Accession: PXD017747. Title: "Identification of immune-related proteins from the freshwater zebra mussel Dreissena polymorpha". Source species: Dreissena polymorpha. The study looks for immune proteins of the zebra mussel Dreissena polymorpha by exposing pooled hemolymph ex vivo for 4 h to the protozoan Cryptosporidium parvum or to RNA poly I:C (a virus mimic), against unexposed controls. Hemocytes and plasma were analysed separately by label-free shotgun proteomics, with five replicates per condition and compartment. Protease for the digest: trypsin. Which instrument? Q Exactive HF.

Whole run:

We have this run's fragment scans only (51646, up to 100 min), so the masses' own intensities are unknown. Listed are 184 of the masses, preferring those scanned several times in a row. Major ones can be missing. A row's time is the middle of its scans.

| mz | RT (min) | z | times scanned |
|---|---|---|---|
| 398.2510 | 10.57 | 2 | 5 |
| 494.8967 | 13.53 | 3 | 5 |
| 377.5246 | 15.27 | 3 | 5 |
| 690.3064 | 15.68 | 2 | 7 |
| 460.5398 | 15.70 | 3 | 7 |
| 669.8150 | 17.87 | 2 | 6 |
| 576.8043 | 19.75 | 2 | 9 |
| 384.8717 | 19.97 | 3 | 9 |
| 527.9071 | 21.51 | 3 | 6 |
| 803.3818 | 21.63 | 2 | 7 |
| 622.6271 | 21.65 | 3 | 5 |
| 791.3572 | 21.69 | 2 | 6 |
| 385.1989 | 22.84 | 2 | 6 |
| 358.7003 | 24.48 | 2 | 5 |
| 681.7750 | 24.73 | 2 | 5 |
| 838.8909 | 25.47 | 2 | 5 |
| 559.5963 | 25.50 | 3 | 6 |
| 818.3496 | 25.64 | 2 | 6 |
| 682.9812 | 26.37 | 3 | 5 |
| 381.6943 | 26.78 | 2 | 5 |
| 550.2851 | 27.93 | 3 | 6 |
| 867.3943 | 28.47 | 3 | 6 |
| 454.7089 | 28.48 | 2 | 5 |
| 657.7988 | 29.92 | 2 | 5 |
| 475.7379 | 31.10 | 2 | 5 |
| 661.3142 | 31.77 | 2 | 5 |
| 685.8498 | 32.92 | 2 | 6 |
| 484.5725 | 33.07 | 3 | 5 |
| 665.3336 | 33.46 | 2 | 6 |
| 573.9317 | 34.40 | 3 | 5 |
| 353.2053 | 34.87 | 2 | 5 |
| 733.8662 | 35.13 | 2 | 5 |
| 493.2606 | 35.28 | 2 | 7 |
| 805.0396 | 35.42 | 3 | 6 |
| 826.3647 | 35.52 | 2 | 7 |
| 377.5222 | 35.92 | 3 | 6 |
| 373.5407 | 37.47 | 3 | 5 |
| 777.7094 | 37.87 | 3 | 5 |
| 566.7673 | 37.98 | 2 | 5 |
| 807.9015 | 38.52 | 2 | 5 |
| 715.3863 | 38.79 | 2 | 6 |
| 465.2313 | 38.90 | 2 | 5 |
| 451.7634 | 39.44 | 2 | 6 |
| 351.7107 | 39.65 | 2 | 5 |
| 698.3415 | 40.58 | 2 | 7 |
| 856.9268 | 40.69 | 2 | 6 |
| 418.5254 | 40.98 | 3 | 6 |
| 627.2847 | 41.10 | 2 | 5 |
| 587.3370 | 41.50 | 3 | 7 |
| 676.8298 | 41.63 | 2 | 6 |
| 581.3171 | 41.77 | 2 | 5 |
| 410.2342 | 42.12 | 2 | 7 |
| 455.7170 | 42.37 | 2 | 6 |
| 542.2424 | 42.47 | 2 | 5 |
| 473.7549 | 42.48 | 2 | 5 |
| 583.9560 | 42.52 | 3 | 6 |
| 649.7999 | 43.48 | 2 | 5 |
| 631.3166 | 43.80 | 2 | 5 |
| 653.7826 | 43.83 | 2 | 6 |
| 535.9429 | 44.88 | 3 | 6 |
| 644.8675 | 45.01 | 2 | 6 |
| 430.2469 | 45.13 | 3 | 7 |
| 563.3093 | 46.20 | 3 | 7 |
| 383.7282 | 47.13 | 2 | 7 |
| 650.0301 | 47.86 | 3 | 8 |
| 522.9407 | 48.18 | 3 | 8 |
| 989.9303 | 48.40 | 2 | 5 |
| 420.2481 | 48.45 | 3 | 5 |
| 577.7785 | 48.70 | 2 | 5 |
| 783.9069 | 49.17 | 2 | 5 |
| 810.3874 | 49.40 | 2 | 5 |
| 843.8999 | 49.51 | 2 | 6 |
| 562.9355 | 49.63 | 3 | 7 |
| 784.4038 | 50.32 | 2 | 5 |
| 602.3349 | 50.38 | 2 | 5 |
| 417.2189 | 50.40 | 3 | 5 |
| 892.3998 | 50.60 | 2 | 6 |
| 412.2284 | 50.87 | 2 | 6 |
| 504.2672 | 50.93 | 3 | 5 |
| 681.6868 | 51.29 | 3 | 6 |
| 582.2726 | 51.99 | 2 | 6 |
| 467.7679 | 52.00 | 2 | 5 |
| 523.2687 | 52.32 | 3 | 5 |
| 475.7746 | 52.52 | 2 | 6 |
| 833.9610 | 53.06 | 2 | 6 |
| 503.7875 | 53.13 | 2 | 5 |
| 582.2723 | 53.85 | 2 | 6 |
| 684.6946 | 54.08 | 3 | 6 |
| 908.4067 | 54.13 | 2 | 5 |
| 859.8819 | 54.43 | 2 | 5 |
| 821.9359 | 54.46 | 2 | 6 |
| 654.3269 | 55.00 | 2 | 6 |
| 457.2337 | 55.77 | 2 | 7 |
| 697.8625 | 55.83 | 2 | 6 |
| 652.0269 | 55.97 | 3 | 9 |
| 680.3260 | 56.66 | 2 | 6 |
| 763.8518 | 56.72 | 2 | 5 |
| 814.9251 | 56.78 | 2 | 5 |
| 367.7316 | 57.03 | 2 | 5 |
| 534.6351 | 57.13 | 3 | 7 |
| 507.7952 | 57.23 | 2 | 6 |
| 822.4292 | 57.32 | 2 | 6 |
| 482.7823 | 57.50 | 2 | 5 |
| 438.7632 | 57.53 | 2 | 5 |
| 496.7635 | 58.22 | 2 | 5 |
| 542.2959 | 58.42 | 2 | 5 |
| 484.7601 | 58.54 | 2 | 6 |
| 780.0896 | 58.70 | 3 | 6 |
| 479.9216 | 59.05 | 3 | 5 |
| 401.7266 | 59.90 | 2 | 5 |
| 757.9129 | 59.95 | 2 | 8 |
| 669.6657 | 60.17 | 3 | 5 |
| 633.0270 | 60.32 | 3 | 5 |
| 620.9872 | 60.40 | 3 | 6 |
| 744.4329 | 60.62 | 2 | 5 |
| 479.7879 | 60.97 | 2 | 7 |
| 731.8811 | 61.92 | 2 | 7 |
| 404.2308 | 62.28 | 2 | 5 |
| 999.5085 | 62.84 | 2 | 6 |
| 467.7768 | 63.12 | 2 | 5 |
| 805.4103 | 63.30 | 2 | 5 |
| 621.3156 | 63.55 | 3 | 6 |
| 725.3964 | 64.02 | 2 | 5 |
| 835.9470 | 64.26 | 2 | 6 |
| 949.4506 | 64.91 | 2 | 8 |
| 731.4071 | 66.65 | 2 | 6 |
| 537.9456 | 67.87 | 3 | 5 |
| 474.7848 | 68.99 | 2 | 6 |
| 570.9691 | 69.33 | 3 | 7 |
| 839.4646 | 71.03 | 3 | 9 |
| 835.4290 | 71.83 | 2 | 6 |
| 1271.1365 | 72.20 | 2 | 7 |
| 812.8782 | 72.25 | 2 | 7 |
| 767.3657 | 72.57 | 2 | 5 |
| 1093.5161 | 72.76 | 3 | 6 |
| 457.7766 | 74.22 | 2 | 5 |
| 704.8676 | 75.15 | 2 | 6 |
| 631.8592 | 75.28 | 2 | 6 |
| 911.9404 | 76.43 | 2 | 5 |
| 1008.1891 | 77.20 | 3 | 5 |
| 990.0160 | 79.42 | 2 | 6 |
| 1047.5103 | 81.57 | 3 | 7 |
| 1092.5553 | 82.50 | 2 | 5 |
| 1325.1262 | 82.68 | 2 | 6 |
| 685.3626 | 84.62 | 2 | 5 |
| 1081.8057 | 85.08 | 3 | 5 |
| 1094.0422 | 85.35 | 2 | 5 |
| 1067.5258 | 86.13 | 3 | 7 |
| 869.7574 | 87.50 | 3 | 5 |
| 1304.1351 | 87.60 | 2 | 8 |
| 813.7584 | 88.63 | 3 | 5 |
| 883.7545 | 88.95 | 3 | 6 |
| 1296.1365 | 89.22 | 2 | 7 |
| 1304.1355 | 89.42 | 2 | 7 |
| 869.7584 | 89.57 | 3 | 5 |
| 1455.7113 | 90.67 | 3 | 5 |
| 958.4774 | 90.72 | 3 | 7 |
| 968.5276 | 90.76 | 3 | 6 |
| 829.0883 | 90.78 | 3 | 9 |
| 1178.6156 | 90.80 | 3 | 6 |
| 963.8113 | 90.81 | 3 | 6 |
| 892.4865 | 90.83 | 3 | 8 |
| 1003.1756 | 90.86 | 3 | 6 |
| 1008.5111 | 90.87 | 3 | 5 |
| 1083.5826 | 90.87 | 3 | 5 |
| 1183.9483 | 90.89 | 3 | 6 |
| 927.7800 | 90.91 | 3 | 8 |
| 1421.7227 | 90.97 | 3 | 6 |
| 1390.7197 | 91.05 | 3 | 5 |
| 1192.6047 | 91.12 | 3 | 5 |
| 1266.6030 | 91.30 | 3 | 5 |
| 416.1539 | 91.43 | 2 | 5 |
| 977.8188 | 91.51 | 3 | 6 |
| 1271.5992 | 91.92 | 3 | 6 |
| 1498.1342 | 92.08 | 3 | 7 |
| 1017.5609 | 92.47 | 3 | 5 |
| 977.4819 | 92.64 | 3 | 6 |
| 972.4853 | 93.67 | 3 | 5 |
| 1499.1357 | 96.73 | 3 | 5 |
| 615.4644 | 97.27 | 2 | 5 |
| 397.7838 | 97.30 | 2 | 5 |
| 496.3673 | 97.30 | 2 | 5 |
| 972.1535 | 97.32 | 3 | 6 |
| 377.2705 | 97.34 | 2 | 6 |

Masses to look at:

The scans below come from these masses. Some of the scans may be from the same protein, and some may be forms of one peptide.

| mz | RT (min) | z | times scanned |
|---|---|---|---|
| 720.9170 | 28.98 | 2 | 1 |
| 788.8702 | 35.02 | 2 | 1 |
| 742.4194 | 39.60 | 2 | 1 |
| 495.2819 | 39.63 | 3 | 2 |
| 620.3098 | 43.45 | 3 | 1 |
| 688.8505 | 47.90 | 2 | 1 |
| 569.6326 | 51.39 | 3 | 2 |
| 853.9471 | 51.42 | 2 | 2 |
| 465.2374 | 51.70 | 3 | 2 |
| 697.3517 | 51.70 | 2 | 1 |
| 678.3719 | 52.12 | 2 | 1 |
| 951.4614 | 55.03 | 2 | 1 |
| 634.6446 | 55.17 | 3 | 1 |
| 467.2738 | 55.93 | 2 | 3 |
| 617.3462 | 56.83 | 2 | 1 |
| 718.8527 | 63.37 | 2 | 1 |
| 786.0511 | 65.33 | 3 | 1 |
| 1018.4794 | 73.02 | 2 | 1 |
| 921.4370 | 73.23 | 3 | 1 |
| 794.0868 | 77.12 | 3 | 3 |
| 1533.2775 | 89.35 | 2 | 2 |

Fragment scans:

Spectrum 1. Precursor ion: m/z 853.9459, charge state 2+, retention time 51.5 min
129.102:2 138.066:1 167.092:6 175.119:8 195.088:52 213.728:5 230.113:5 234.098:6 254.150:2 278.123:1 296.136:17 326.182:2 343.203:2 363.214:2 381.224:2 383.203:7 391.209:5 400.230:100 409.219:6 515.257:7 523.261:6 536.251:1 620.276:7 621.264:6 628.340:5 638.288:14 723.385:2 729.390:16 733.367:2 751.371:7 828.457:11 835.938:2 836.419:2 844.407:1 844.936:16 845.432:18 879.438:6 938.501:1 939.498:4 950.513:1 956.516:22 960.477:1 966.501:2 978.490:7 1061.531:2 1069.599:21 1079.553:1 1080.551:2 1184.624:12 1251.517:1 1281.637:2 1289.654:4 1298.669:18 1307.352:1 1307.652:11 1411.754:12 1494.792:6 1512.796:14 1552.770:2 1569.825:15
Assigned peaks: 175.119 y1, 400.230 y4, 515.257 y5, 628.340 y6, 729.390 y7, 828.457 y8, 956.516 y9, 1069.599 y10, 1184.624 y11, 1298.669 y12, 1411.754 y13, 1512.796 y14, 1569.825 y15, 195.088 b2, 296.136 b3, 409.219 b4, 523.261 b5, 638.288 b6, 751.371 b7, 879.438 b8, 1079.553 b10, 1307.652 b12, 326.182 y3-17, 383.203 y4-17, 938.501 y9-18, 939.498 y9-17, 1281.637 y12-17, 1494.792 y14-18, 278.123 b3-18, 391.209 b4-18, 620.276 b6-18, 621.264 b6-17, 733.367 b7-18, 1061.531 b10-18, 1289.654 b12-18, 167.092 a2, 381.224 a4, 844.936 precursor-18^2, 845.432 precursor-17^2, 1080.551 b10 iso1
Top candidate: HGTLNDIQVTIDGPAR - 99%

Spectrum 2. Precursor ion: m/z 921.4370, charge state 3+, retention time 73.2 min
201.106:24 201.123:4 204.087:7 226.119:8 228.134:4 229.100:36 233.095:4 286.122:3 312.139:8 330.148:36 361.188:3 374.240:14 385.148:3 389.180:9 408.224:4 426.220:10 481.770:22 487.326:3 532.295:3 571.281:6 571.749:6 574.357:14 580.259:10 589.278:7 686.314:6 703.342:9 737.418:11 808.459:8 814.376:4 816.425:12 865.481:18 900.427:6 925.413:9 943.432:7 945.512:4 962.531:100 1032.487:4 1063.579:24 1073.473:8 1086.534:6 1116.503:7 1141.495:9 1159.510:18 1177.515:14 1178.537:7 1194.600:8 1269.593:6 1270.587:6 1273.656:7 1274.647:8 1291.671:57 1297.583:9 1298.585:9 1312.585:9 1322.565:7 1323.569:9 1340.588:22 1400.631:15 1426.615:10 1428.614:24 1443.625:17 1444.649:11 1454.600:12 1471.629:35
Assigned peaks: 374.240 y3, 487.326 y4, 574.357 y5, 737.418 y6, 808.459 y7, 865.481 y8, 962.531 y9, 481.770 y9^2, 1063.579 y10, 532.295 y10^2, 1291.671 y12, 814.376 b7, 943.432 b8, 1177.515 b10, 1340.588 b11, 1471.629 b12, 945.512 y9-17, 1273.656 y12-18, 1274.647 y12-17, 703.342 y13-17^2, 925.413 b8-18, 1073.473 b9-17, 1159.510 b10-18, 580.259 b10-18^2, 1322.565 b11-18, 1323.569 b11-17, 1454.600 b12-17, 1312.585 a11, 1443.625 a12, 201.106 internal MP-28, 201.123 internal SI, 226.119 internal PGA, 228.134 internal IN, 229.100 internal MP, 233.095 internal MT, 312.139 internal PMT-18, 330.148 internal PMT, 389.180 internal PGAY
Top candidate: ENK(+43.01)GDRAEFSYMPMTPGAYSINIK - 85%; other - 15%

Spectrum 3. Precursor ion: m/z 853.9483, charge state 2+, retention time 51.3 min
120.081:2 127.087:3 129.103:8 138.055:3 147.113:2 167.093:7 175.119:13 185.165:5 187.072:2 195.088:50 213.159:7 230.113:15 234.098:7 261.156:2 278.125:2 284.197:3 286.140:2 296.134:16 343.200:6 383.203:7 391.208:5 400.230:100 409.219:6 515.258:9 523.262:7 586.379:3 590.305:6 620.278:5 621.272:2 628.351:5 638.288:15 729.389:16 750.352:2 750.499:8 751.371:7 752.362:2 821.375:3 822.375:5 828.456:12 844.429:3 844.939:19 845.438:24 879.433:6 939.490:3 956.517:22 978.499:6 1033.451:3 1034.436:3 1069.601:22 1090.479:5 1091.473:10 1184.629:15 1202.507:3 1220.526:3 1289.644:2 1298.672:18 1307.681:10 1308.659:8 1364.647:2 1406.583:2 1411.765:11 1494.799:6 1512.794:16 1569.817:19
Same precursor as scan 1 and at about the same time. Shared peaks include scan 1's y8, y9, y10, y11, y12, y13, y14 and y15.
Assigned peaks: 175.119 y1, 400.230 y4, 515.258 y5, 729.389 y7, 828.456 y8, 956.517 y9, 1069.601 y10, 1184.629 y11, 1298.672 y12, 1411.765 y13, 1512.794 y14, 1569.817 y15, 195.088 b2, 296.134 b3, 409.219 b4, 523.262 b5, 638.288 b6, 751.371 b7, 879.433 b8, 978.499 b9, 383.203 y4-17, 939.490 y9-17, 1494.799 y14-18, 278.125 b3-18, 391.208 b4-18, 620.278 b6-18, 1289.644 b12-18, 167.093 a2, 844.939 precursor-18^2, 845.438 precursor-17^2, 286.140 internal IDG
Top candidate: HGTLNDIQVTIDGPAR - 99%

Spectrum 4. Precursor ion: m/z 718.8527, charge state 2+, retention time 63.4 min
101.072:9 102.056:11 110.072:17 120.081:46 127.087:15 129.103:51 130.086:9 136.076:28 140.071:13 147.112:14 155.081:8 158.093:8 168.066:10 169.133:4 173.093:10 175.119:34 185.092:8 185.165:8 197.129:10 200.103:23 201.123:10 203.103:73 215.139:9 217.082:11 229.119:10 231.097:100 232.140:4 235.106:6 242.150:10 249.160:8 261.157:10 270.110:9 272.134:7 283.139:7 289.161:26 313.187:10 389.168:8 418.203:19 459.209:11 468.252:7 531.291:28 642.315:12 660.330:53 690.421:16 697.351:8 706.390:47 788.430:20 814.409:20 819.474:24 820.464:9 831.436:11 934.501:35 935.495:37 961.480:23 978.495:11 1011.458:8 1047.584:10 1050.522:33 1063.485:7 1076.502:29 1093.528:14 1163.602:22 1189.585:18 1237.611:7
Assigned peaks: 175.119 y1, 289.161 y2, 418.203 y3, 531.291 y4, 660.330 y5, 831.436 y6, 978.495 y7, 1093.528 y8, 231.097 b2, 459.209 b4, 158.093 y1-17, 272.134 y2-17, 642.315 y5-18, 814.409 y6-17, 961.480 y7-17, 1076.502 y8-17, 1189.585 y9-17, 203.103 a2, 201.123 internal LD-28, 229.119 internal LD, 102.056 Imm-E, 120.081 Imm-F
Top candidate: TELDFK(+43.01)ELENR - 85%; other - 15%

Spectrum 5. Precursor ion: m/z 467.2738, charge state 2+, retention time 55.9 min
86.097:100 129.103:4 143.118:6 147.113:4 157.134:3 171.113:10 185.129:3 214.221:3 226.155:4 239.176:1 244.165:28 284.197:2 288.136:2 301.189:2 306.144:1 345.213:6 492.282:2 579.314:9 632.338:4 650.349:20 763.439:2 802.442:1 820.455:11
Assigned peaks: 147.113 y1, 244.165 y2, 345.213 y3, 492.282 y4, 579.314 y5, 650.349 y6, 763.439 y7, 820.455 y8, 171.113 b2, 284.197 b3, 129.103 y1-18, 226.155 y2-18, 632.338 y6-18, 802.442 y8-18, 143.118 a2, 157.134 internal IA-28, 185.129 internal IA, 288.136 internal ASF-18, 306.144 internal ASF, 86.097 Imm-L/I
Top candidate: LGIASFTPK - 99%

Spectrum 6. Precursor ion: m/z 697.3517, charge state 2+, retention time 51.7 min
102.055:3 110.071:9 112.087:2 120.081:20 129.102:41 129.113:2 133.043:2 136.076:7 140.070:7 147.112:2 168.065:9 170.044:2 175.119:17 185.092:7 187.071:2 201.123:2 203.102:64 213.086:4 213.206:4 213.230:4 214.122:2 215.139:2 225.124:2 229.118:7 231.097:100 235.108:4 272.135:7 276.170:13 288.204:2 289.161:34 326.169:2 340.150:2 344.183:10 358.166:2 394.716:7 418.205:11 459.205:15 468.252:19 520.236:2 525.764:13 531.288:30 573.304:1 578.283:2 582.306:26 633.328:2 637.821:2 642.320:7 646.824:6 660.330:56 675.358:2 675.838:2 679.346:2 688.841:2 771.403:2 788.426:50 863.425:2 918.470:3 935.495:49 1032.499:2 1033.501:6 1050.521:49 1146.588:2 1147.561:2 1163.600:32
Compared with scan 4, this peptide measures about 43.00 Da lighter. Recurring here: that scan's b2, b4, y1, y2, y3, y4 and y5. Moved by the same mass: that scan's y6 to 788.426, y7 to 935.495, y8 to 1050.521.
Assigned peaks: 175.119 y1, 289.161 y2, 418.205 y3, 531.288 y4, 660.330 y5, 788.426 y6, 394.716 y6^2, 935.495 y7, 468.252 y7^2, 1050.521 y8, 525.764 y8^2, 1163.600 y9, 582.306 y9^2, 646.824 y10^2, 231.097 b2, 344.183 b3, 459.205 b4, 272.135 y2-17, 642.320 y5-18, 771.403 y6-17, 918.470 y7-17, 1033.501 y8-17, 1146.588 y9-17, 573.304 y9-18^2, 637.821 y10-18^2, 213.086 b2-18, 326.169 b3-18, 203.102 a2, 688.841 precursor-17^2, 201.123 internal LD-28, 229.118 internal LD, 276.170 internal FK, 520.236 internal DFKE, 102.055 Imm-E, 112.087 Imm-R-17, 120.081 Imm-F, 129.113 Imm-R
Top candidate: TELDFKELENR - 99%

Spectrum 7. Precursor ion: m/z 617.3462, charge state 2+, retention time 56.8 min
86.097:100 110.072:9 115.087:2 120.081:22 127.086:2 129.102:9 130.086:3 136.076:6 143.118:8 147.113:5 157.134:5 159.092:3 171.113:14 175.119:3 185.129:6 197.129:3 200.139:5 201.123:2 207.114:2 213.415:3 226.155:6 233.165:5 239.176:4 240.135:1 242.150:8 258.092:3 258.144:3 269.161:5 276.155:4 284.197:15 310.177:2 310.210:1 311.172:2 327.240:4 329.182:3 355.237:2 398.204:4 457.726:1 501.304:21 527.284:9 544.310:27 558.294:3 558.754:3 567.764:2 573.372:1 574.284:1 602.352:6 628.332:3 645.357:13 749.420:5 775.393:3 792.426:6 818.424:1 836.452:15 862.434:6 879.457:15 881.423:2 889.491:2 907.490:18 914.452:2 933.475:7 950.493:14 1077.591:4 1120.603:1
Against scan 5, this peptide measures about 300.14 Da heavier. The peaks in common include scan 5's b2, b3 and y1. Moved by the same mass: scan 5's y2 to 544.310 (y4 here), y3 to 645.357 (y5 here), y4 to 792.426 (y6 here), y5 to 879.457 (y7 here), y6 to 950.493 (y8 here).
Assigned peaks: 147.113 y1, 276.155 y2, 544.310 y4, 645.357 y5, 792.426 y6, 879.457 y7, 950.493 y8, 1120.603 y10, 171.113 b2, 284.197 b3, 355.237 b4, 129.102 y1-18, 130.086 y1-17, 258.144 y2-18, 527.284 y4-17, 628.332 y5-17, 775.393 y6-17, 862.434 y7-17, 933.475 y8-17, 143.118 a2, 327.240 a4, 157.134 internal IA-28, 185.129 internal IA, 242.150 internal GIA, 269.161 internal PK(+43.01), 329.182 internal GIAS, 398.204 internal PK(+43.01)E, 86.097 Imm-L/I, 120.081 Imm-F
Top candidate: LGIASFTPK(+43.01)EK - 90%

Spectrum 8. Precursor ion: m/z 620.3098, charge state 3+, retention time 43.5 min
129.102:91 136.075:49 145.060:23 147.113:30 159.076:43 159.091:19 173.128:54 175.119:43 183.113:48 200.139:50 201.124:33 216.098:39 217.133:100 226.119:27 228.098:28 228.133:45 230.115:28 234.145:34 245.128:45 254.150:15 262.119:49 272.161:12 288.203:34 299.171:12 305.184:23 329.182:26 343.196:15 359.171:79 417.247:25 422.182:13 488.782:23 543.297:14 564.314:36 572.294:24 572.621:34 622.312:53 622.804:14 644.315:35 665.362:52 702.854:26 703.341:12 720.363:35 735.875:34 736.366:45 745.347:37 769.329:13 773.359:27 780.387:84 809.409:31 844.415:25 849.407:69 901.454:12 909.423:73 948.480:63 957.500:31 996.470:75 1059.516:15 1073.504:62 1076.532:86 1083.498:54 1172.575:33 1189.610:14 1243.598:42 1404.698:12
Assigned peaks: 147.113 y1, 234.145 y2, 305.184 y3, 644.315 y6, 773.359 y7, 901.454 y8, 1073.504 y10, 1172.575 y11, 1243.598 y12, 622.312 y12^2, 735.875 y14^2, 809.409 y15^2, 572.294 y16^3, 145.060 b2, 129.102 y1-18, 849.407 y16-17^2, 228.133 internal AVG, 299.171 internal NIA, 359.171 internal PFN, 543.297 internal PFNIA
Top candidate: GSPFNIAVGDKEMAHASK - 99%

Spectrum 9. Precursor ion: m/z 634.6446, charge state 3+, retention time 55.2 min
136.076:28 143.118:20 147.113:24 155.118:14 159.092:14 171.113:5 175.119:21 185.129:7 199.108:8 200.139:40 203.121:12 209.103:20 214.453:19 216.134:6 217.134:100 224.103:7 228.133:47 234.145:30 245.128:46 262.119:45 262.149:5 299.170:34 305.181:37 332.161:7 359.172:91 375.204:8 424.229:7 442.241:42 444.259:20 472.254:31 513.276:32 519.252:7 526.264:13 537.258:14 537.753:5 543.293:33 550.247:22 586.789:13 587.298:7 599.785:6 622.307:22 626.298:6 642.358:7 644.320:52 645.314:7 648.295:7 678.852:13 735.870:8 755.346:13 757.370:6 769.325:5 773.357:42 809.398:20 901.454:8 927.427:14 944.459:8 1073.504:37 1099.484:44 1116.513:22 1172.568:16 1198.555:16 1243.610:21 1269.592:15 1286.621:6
Assigned peaks: no assignments
Top candidate: unidentified

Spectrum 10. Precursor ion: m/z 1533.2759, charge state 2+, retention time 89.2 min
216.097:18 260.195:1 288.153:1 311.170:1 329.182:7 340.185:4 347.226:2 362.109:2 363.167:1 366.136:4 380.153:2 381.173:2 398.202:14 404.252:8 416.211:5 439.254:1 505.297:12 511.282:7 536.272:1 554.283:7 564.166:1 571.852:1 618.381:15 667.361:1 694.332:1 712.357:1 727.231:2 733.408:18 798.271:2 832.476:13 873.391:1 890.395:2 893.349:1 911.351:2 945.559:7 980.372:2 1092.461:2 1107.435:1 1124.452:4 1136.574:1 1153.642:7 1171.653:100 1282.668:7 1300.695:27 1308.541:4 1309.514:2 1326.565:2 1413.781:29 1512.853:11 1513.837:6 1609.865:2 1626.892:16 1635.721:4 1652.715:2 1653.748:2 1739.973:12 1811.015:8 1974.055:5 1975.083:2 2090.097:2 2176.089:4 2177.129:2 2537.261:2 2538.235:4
Assigned peaks: 260.195 y2, 347.226 y3, 404.252 y4, 505.297 y5, 618.381 y6, 733.408 y7, 832.476 y8, 945.559 y9, 1171.653 y11, 1300.695 y12, 1413.781 y13, 1512.853 y14, 1626.892 y15, 1739.973 y16, 1811.015 y17, 2537.261 y23, 216.097 b2, 329.182 b3, 416.211 b4, 890.395 b8, 1092.461 b10, 1326.565 b12, 1153.642 y11-18, 1609.865 y15-17, 311.170 b3-18, 398.202 b4-18, 511.282 b5-18, 712.357 b7-18, 1308.541 b12-18, 1635.721 b15-17, 288.153 internal SIS, 340.185 internal LEP, 362.109 internal SNC(+57.02), 439.254 internal VLEP, 554.283 internal PEIVD, 667.361 internal PEIVDL
Top candidate: SQISISNC(+57.02)SDYALNVLEPEIVDLTGSLK - 99%

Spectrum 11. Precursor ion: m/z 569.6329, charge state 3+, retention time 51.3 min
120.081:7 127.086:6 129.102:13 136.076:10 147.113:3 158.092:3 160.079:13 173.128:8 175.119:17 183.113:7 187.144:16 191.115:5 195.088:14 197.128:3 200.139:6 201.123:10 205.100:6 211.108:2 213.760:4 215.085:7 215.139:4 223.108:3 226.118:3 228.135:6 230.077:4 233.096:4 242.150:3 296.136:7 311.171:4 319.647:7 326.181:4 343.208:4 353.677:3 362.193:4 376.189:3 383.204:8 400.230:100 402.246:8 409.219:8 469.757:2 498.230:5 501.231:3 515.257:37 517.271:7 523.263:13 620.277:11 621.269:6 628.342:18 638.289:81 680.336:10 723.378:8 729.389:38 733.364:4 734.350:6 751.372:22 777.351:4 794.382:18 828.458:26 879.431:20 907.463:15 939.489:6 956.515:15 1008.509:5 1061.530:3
The same neutral mass as scan 1, in a different charge state and at about the same time. Shared peaks include that scan's b8, y1, y4, y5, y6, y7, y8 and y9.
Assigned peaks: 175.119 y1, 343.208 y3, 400.230 y4, 515.257 y5, 628.342 y6, 729.389 y7, 828.458 y8, 956.515 y9, 195.088 b2, 296.136 b3, 409.219 b4, 523.263 b5, 638.289 b6, 319.647 b6^2, 751.372 b7, 376.189 b7^2, 879.431 b8, 158.092 y1-17, 326.181 y3-17, 383.204 y4-17, 498.230 y5-17, 939.489 y9-17, 469.757 y9-18^2, 620.277 b6-18, 621.269 b6-17, 733.364 b7-18, 734.350 b7-17, 1061.530 b10-18, 723.378 a7, 173.128 internal VT-28, 183.113 internal VT-18, 187.144 internal TL-28, 197.128 internal TL-18, 200.139 internal LN-28, 201.123 internal VT, 215.139 internal TL, 226.118 internal GPA, 228.135 internal LN, 230.077 internal ND, 242.150 internal IQ
Top candidate: HGTLNDIQVTIDGPAR - 99%

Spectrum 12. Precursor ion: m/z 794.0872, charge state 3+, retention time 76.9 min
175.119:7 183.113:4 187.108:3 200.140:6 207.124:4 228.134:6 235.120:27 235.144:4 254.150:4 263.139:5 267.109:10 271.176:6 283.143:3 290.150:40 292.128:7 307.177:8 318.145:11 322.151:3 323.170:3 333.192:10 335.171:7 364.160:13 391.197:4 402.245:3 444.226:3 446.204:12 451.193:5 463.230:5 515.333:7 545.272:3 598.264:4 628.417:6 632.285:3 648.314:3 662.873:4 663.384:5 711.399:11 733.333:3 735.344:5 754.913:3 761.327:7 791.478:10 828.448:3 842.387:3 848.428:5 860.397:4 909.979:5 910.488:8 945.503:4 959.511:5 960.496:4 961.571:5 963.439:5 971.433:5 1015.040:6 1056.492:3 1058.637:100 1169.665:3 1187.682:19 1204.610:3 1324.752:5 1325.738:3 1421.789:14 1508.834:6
Assigned peaks: 175.119 y1, 402.245 y3, 515.333 y4, 628.417 y5, 791.478 y6, 961.571 y8, 1058.637 y9, 1187.682 y10, 1324.752 y11, 662.873 y11^2, 1421.789 y12, 711.399 y12^2, 1508.834 y13, 754.913 y13^2, 828.448 y14^2, 909.979 y15^2, 959.511 y16^2, 335.171 b2, 463.230 b3, 271.176 y2-17, 1169.665 y10-18, 1015.040 y17-17^2, 318.145 b2-17, 446.204 b3-17, 545.272 b4-17, 307.177 a2, 200.140 internal QV-28, 207.124 internal PH-28, 228.134 internal QV, 235.120 internal PH, 235.144 internal VY-28, 263.139 internal VY, 267.109 internal HE, 292.128 internal YQ, 322.151 internal SPH, 364.160 internal PHE, 391.197 internal YQV, 451.193 internal SPHE, 910.488 y15^2 iso1
Top candidate: K(+43.01)YQVYFSPHEPGIYILNIR - 85%; other - 15%

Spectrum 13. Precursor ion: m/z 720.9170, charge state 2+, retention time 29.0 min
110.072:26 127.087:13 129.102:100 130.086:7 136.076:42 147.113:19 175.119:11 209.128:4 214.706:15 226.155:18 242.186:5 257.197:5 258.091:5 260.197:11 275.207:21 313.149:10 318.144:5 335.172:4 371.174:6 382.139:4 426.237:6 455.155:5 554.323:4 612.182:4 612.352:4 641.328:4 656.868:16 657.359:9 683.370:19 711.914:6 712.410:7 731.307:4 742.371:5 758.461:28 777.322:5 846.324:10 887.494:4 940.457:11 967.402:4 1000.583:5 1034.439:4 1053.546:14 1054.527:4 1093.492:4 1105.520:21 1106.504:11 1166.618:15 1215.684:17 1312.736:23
Assigned peaks: 147.113 y1, 275.207 y2, 758.461 y6, 887.494 y7, 1000.583 y8, 1215.684 y11, 1312.736 y12, 656.868 y12^2, 226.155 b2, 554.323 b6, 683.370 b7, 940.457 b9, 1053.546 b10, 1166.618 b11, 129.102 y1-18, 130.086 y1-17, 257.197 y2-18, 209.128 b2-17, 711.914 precursor-18^2, 712.410 precursor-17^2, 313.149 internal PSGA, 371.174 internal PC(+57.02)I, 426.237 internal PSGAI, 612.352 internal PC(+57.02)ILK
Top candidate: KPSGAIEPC(+57.02)ILKK - 99%

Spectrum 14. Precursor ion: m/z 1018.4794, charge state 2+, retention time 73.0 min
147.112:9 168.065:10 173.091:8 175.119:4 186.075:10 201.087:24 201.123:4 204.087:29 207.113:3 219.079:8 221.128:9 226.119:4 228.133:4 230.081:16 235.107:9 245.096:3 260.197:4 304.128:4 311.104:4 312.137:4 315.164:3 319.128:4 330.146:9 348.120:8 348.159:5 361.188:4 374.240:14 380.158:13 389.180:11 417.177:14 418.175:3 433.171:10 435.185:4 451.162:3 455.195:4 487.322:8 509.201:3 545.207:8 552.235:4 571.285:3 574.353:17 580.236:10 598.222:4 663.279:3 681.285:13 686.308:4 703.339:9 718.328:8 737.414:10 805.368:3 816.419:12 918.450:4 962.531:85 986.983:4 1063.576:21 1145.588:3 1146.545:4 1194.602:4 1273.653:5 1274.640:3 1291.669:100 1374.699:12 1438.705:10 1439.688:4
Compared with scan 2, the neutral mass is about 726.34 Da lighter. Recurring here: that scan's y3, y4, y5, y6, y9, y10 and y12.
Assigned peaks: 147.112 y1, 260.197 y2, 374.240 y3, 487.322 y4, 574.353 y5, 737.414 y6, 962.531 y9, 1063.576 y10, 1194.602 y11, 1291.669 y12, 1438.705 y13, 918.450 y16^2, 201.087 b2, 348.159 b3, 435.185 b4, 1273.653 y12-18, 1274.640 y12-17, 1374.699 y13-64, 330.146 b3-18, 417.177 b4-18, 580.236 b5-18, 681.285 b6-64, 173.091 a2, 201.123 internal SI, 207.113 internal FS-28, 226.119 internal PGA, 228.133 internal IN, 235.107 internal FS, 245.096 internal M(+15.99)P, 311.104 internal YM(+15.99), 315.164 internal SIN, 389.180 internal PGAY, 545.207 internal FSYM(+15.99)
Top candidate: AEFSYM(+15.99)PMTPGAYSINIK - 99%

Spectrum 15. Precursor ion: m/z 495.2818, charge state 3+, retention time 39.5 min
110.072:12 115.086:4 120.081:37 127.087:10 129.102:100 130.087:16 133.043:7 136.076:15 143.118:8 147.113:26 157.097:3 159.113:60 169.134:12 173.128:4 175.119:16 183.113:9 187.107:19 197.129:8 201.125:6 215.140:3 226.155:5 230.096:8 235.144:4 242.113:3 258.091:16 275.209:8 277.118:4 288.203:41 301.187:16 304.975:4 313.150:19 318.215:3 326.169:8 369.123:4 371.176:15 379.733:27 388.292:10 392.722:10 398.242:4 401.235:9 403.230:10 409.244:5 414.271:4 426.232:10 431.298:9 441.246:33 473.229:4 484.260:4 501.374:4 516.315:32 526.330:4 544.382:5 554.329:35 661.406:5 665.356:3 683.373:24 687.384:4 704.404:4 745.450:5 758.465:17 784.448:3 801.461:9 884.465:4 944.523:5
Against scan 13, the neutral mass is about 43.00 Da heavier. Shared peaks include that scan's b2, b6, b7 and y1. Moved by the same mass: that scan's y2 to 318.215, y6 to 801.461.
Assigned peaks: 147.113 y1, 318.215 y2, 431.298 y3, 544.382 y4, 801.461 y6, 401.235 y6^2, 226.155 b2, 157.097 b3^2, 441.246 b5, 554.329 b6, 683.373 b7, 129.102 y1-18, 130.087 y1-17, 301.187 y2-17, 414.271 y3-17, 687.384 y5-17, 392.722 y6-17^2, 665.356 b7-18, 242.113 internal PSG, 313.150 internal PSGA, 371.176 internal PC(+57.02)I, 426.232 internal PSGAI, 484.260 internal PC(+57.02)IL, 133.043 Imm-C(cam)
Top candidate: KPSGAIEPC(+57.02)ILK(+43.01)K - 90%

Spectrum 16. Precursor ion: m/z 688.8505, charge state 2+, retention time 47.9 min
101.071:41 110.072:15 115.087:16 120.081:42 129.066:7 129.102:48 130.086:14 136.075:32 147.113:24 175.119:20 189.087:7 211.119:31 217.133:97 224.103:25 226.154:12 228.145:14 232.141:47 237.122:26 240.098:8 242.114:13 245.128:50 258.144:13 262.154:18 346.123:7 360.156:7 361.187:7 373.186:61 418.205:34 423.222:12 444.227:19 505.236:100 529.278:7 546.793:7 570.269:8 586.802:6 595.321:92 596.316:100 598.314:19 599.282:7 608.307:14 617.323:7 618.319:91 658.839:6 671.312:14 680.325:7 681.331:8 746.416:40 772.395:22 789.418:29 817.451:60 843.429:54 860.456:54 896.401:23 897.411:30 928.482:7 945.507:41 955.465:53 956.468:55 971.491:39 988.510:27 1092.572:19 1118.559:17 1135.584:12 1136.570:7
Assigned peaks: 175.119 y1, 232.141 y2, 361.187 y3, 418.205 y4, 505.236 y5, 618.319 y6, 789.418 y7, 860.456 y8, 988.510 y9, 1135.584 y10, 242.114 b3, 772.395 y7-17, 843.429 y8-17, 971.491 y9-17, 1118.559 y10-17, 608.307 y11-17^2, 224.103 b3-18, 570.269 b6-18, 258.144 internal ISG, 373.186 internal PFQ, 444.227 internal PFQA, 101.071 Imm-Q, 120.081 Imm-F
Top candidate: GSPFQAK(+43.01)ISGEGR - 85%; other - 15%

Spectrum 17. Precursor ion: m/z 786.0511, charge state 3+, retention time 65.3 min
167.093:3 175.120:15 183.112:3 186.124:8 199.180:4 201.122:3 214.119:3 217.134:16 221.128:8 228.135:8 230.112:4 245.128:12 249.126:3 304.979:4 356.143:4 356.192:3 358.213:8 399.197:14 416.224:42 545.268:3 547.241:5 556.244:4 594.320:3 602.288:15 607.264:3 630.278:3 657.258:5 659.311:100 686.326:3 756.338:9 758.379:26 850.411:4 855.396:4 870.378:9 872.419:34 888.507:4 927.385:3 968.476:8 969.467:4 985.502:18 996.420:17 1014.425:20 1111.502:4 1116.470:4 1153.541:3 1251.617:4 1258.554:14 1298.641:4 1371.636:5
Assigned peaks: 175.120 y1, 416.224 y4, 545.268 y5, 602.288 y6, 659.311 y7, 758.379 y8, 872.419 y9, 985.502 y10, 657.258 b5, 756.338 b6, 870.378 b7, 927.385 b8, 1014.425 b9, 1111.502 b10, 556.244 b10^2, 1258.554 b11, 1371.636 b12, 686.326 b12^2, 399.197 y4-17, 855.396 y9-17, 968.476 y10-17, 996.420 b9-18, 547.241 b10-18^2, 186.124 internal VN-28, 214.119 internal VN, 217.134 internal PF-28, 228.135 internal LN, 245.128 internal PF, 358.213 internal PFL
Top candidate: FADEH(+57.02)VNGSPFLLNVGGEPSGR - 60%; FADE(+57.02)HVNGSPFLLNVGGEPSGR - 5%; (+57.02)-FADEHVNGSPFLLNVGGEPSGR - 5%; other - 30%
The fragments leave the site open.

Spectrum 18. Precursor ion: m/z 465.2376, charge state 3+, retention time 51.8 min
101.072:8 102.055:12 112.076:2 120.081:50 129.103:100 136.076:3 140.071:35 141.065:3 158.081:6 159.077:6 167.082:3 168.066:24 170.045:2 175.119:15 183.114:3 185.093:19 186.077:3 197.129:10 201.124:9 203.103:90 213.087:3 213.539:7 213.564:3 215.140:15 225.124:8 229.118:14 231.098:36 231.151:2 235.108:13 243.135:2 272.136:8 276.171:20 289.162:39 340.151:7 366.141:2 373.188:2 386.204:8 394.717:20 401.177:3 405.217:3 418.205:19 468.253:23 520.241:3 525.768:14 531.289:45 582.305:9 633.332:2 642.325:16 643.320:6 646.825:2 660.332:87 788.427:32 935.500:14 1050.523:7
Same neutral mass as scan 6, at another charge and at about the same time. The peaks in common include scan 6's y6, y6^2, y7, y7^2, y8, y8^2, y9^2 and y10^2.
Assigned peaks: 175.119 y1, 289.162 y2, 418.205 y3, 531.289 y4, 660.332 y5, 788.427 y6, 394.717 y6^2, 935.500 y7, 468.253 y7^2, 1050.523 y8, 525.768 y8^2, 582.305 y9^2, 646.825 y10^2, 231.098 b2, 272.136 y2-17, 401.177 y3-17, 642.325 y5-18, 386.204 y6-17^2, 213.087 b2-18, 203.103 a2, 201.124 internal LD-28, 215.140 internal EL-28, 225.124 internal EL-18, 229.118 internal LD, 243.135 internal EL, 276.171 internal FK, 405.217 internal FKE, 520.241 internal DFKE, 102.055 Imm-E, 120.081 Imm-F
Top candidate: TELDFKELENR - 99%

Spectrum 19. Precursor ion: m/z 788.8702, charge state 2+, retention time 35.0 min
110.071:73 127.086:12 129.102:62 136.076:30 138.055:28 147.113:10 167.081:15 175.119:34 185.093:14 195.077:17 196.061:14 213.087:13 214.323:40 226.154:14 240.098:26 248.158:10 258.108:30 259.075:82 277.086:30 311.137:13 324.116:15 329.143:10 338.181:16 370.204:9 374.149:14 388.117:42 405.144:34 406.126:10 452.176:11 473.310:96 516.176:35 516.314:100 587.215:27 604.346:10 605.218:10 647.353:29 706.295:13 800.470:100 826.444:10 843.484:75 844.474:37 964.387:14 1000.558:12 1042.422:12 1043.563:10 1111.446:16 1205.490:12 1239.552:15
Assigned peaks: 147.113 y1, 248.158 y2, 516.314 y4, 647.353 y5, 843.484 y7, 1043.563 y9, 277.086 b2, 406.126 b3, 605.218 b5, 129.102 y1-18, 826.444 y7-17, 213.087 b2-64, 259.075 b2-18, 388.117 b3-18, 516.176 b4-18, 587.215 b5-18, 311.137 internal EQA-18, 329.143 internal EQA, 405.144 internal M(+15.99)EQ
Top candidate: EM(+15.99)EQAEPVMPK(+43.01)TK - 85%; other - 15%

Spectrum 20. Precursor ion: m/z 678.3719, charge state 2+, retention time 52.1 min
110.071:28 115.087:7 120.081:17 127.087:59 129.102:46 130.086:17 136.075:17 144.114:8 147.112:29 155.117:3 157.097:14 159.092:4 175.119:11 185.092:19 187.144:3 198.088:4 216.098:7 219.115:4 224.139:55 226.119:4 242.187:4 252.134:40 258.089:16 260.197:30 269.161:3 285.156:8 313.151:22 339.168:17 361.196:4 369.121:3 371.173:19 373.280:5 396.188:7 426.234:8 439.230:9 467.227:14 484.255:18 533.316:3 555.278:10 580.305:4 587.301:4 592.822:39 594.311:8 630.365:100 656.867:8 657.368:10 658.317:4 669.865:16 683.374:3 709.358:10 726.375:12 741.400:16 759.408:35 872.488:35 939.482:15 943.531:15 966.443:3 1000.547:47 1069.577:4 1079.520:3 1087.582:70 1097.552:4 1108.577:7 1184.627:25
Assigned peaks: 147.112 y1, 260.197 y2, 373.280 y3, 533.316 y4, 630.365 y5, 759.408 y6, 872.488 y7, 943.531 y8, 1000.547 y9, 1087.582 y10, 1184.627 y11, 592.822 y11^2, 269.161 b2, 484.255 b5, 726.375 b7, 129.102 y1-18, 130.086 y1-17, 242.187 y2-18, 741.400 y6-18, 1069.577 y10-18, 252.134 b2-17, 339.168 b3-17, 396.188 b4-17, 467.227 b5-17, 580.305 b6-17, 709.358 b7-17, 966.443 b9-17, 1079.520 b10-17, 144.114 a1, 669.865 precursor-17^2, 157.097 internal PS-28, 185.092 internal PS, 198.088 internal SGA-18, 216.098 internal SGA, 258.089 internal PC(+57.02), 313.151 internal PSGA, 371.173 internal PC(+57.02)I, 426.234 internal PSGAI, 555.278 internal PSGAIE
Top candidate: K(+43.01)PSGAIEPC(+57.02)ILK - 85%; other - 15%

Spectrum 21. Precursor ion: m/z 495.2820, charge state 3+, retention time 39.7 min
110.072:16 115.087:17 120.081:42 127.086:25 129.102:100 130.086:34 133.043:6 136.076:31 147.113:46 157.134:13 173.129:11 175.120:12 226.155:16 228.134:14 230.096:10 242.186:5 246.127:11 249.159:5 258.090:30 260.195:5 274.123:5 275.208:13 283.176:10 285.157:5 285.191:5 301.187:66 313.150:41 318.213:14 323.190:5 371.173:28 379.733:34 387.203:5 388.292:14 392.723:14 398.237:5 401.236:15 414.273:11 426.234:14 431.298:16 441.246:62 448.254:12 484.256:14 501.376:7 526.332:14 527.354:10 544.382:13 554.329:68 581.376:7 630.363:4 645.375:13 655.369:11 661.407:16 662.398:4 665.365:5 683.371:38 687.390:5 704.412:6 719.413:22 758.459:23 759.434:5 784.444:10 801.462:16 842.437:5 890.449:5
The same precursor as scan 15 and at about the same time. Shared peaks include that scan's b6, b7, y1, y2, y3, y4, y6 and y6^2.
Assigned peaks: 147.113 y1, 318.213 y2, 431.298 y3, 544.382 y4, 704.412 y5, 801.462 y6, 401.236 y6^2, 226.155 b2, 441.246 b5, 554.329 b6, 683.371 b7, 129.102 y1-18, 130.086 y1-17, 301.187 y2-17, 414.273 y3-17, 527.354 y4-17, 687.390 y5-17, 784.444 y6-17, 392.723 y6-17^2, 665.365 b7-18, 285.191 a3, 526.332 a6, 230.096 internal PC(+57.02)-28, 246.127 internal C(+57.02)I-28, 258.090 internal PC(+57.02), 274.123 internal C(+57.02)I, 313.150 internal PSGA, 371.173 internal PC(+57.02)I, 387.203 internal C(+57.02)IL, 426.234 internal PSGAI, 484.256 internal PC(+57.02)IL, 133.043 Imm-C(cam)
Top candidate: KPSGAIEPC(+57.02)ILK(+43.01)K - 90%

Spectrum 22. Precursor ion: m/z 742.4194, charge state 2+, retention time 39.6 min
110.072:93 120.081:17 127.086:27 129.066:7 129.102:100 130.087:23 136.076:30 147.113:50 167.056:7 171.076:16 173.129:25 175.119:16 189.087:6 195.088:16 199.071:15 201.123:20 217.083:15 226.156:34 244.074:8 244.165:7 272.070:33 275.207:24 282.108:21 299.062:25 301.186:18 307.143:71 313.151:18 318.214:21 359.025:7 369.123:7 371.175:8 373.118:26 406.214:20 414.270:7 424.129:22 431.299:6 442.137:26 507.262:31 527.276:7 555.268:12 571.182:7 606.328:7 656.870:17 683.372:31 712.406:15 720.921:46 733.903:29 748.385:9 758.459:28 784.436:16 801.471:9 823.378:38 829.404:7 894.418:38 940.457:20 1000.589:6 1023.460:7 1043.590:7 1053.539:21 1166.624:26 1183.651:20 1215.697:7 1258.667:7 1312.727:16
Same neutral mass as scan 21, at another charge and at about the same time. Shared peaks include scan 21's b2, b7, y1, y2, y3 and y6.
Assigned peaks: 147.113 y1, 318.214 y2, 431.299 y3, 801.471 y6, 1043.590 y8, 226.156 b2, 683.372 b7, 940.457 b9, 1053.539 b10, 527.276 b10^2, 1166.624 b11, 129.102 y1-18, 130.087 y1-17, 301.186 y2-17, 414.270 y3-17, 784.436 y6-17, 733.903 precursor-17^2, 313.151 internal PSGA, 371.175 internal PC(+57.02)I
Top candidate: KPSGAIEPC(+57.02)ILK(+43.01)K - 90%

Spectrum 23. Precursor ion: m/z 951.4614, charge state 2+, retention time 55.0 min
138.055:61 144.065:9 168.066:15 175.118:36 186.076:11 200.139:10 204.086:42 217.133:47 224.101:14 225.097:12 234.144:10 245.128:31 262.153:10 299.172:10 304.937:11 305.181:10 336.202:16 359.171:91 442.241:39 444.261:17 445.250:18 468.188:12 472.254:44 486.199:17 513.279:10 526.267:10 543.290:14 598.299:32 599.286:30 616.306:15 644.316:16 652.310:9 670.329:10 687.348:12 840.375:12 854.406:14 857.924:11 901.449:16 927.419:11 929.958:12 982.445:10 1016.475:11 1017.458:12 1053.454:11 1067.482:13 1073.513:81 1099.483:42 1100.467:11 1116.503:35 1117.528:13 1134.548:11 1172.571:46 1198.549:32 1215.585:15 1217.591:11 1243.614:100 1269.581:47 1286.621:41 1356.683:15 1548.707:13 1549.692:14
Assigned peaks: no assignments
Top candidate: no peptide assigned

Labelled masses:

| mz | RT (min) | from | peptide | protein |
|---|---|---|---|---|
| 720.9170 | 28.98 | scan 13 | KPSGAIEPC(+57.02)ILKK | Filamin-A (A0A9D4RKE0) |
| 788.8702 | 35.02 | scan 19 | EM(+15.99)EQAEPVMPK(+43.01)TK | Filamin-A (A0A9D4RKE0) |
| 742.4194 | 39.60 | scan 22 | KPSGAIEPC(+57.02)ILK(+43.01)K | Filamin-A (A0A9D4RKE0) |
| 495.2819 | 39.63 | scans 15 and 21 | KPSGAIEPC(+57.02)ILK(+43.01)K | Filamin-A (A0A9D4RKE0) |
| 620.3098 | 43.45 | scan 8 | GSPFNIAVGDKEMAHASK | Filamin-A (A0A9D4RKE0) |
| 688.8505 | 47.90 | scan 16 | GSPFQAK(+43.01)ISGEGR | Filamin-A (A0A9D4RKE0) |
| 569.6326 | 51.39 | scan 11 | HGTLNDIQVTIDGPAR | Filamin-A (A0A9D4RKE0) |
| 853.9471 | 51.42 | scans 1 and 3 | HGTLNDIQVTIDGPAR | Filamin-A (A0A9D4RKE0) |
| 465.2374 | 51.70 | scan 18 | TELDFKELENR | Filamin-A (A0A9D4RKE0) |
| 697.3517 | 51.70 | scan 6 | TELDFKELENR | Filamin-A (A0A9D4RKE0) |
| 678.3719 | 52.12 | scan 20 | K(+43.01)PSGAIEPC(+57.02)ILK | Filamin-A (A0A9D4RKE0) |
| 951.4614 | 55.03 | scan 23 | no label | - |
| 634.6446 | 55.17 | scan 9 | no label | - |
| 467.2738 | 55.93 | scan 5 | LGIASFTPK | Filamin-A (A0A9D4RKE0) |
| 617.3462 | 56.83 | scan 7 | LGIASFTPK(+43.01)EK | Filamin-A (A0A9D4RKE0) |
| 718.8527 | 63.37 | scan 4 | TELDFK(+43.01)ELENR | Filamin-A (A0A9D4RKE0) |
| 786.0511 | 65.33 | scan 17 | FADEH(+57.02)VNGSPFLLNVGGEPSGR (uncertain) | Filamin-A (A0A9D4RKE0), if the peptide is right |
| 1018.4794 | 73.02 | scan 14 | AEFSYM(+15.99)PMTPGAYSINIK | Filamin-A (A0A9D4RKE0) |
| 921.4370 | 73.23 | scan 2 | ENK(+43.01)GDRAEFSYMPMTPGAYSINIK | Filamin-A (A0A9D4RKE0) |
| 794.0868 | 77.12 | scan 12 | K(+43.01)YQVYFSPHEPGIYILNIR | Filamin-A (A0A9D4RKE0) |
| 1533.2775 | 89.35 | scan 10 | SQISISNC(+57.02)SDYALNVLEPEIVDLTGSLK | Filamin-A (A0A9D4RKE0) |

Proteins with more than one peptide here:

- Scans 1, 2, 3, 4, 5, 6, 7, 8, 10, 11, 12, 13, 14, 15, 16, 18, 19, 20, 21 and 22: 13 peptides of Filamin-A (DPMN_032751, A0A9D4RKE0). These scans cover residues 100-115, 121-144, 152-164, 167-207, 213-223, 240-257, 297-326 and 356-368 of its 916 residues. Scan 17 may belong here too.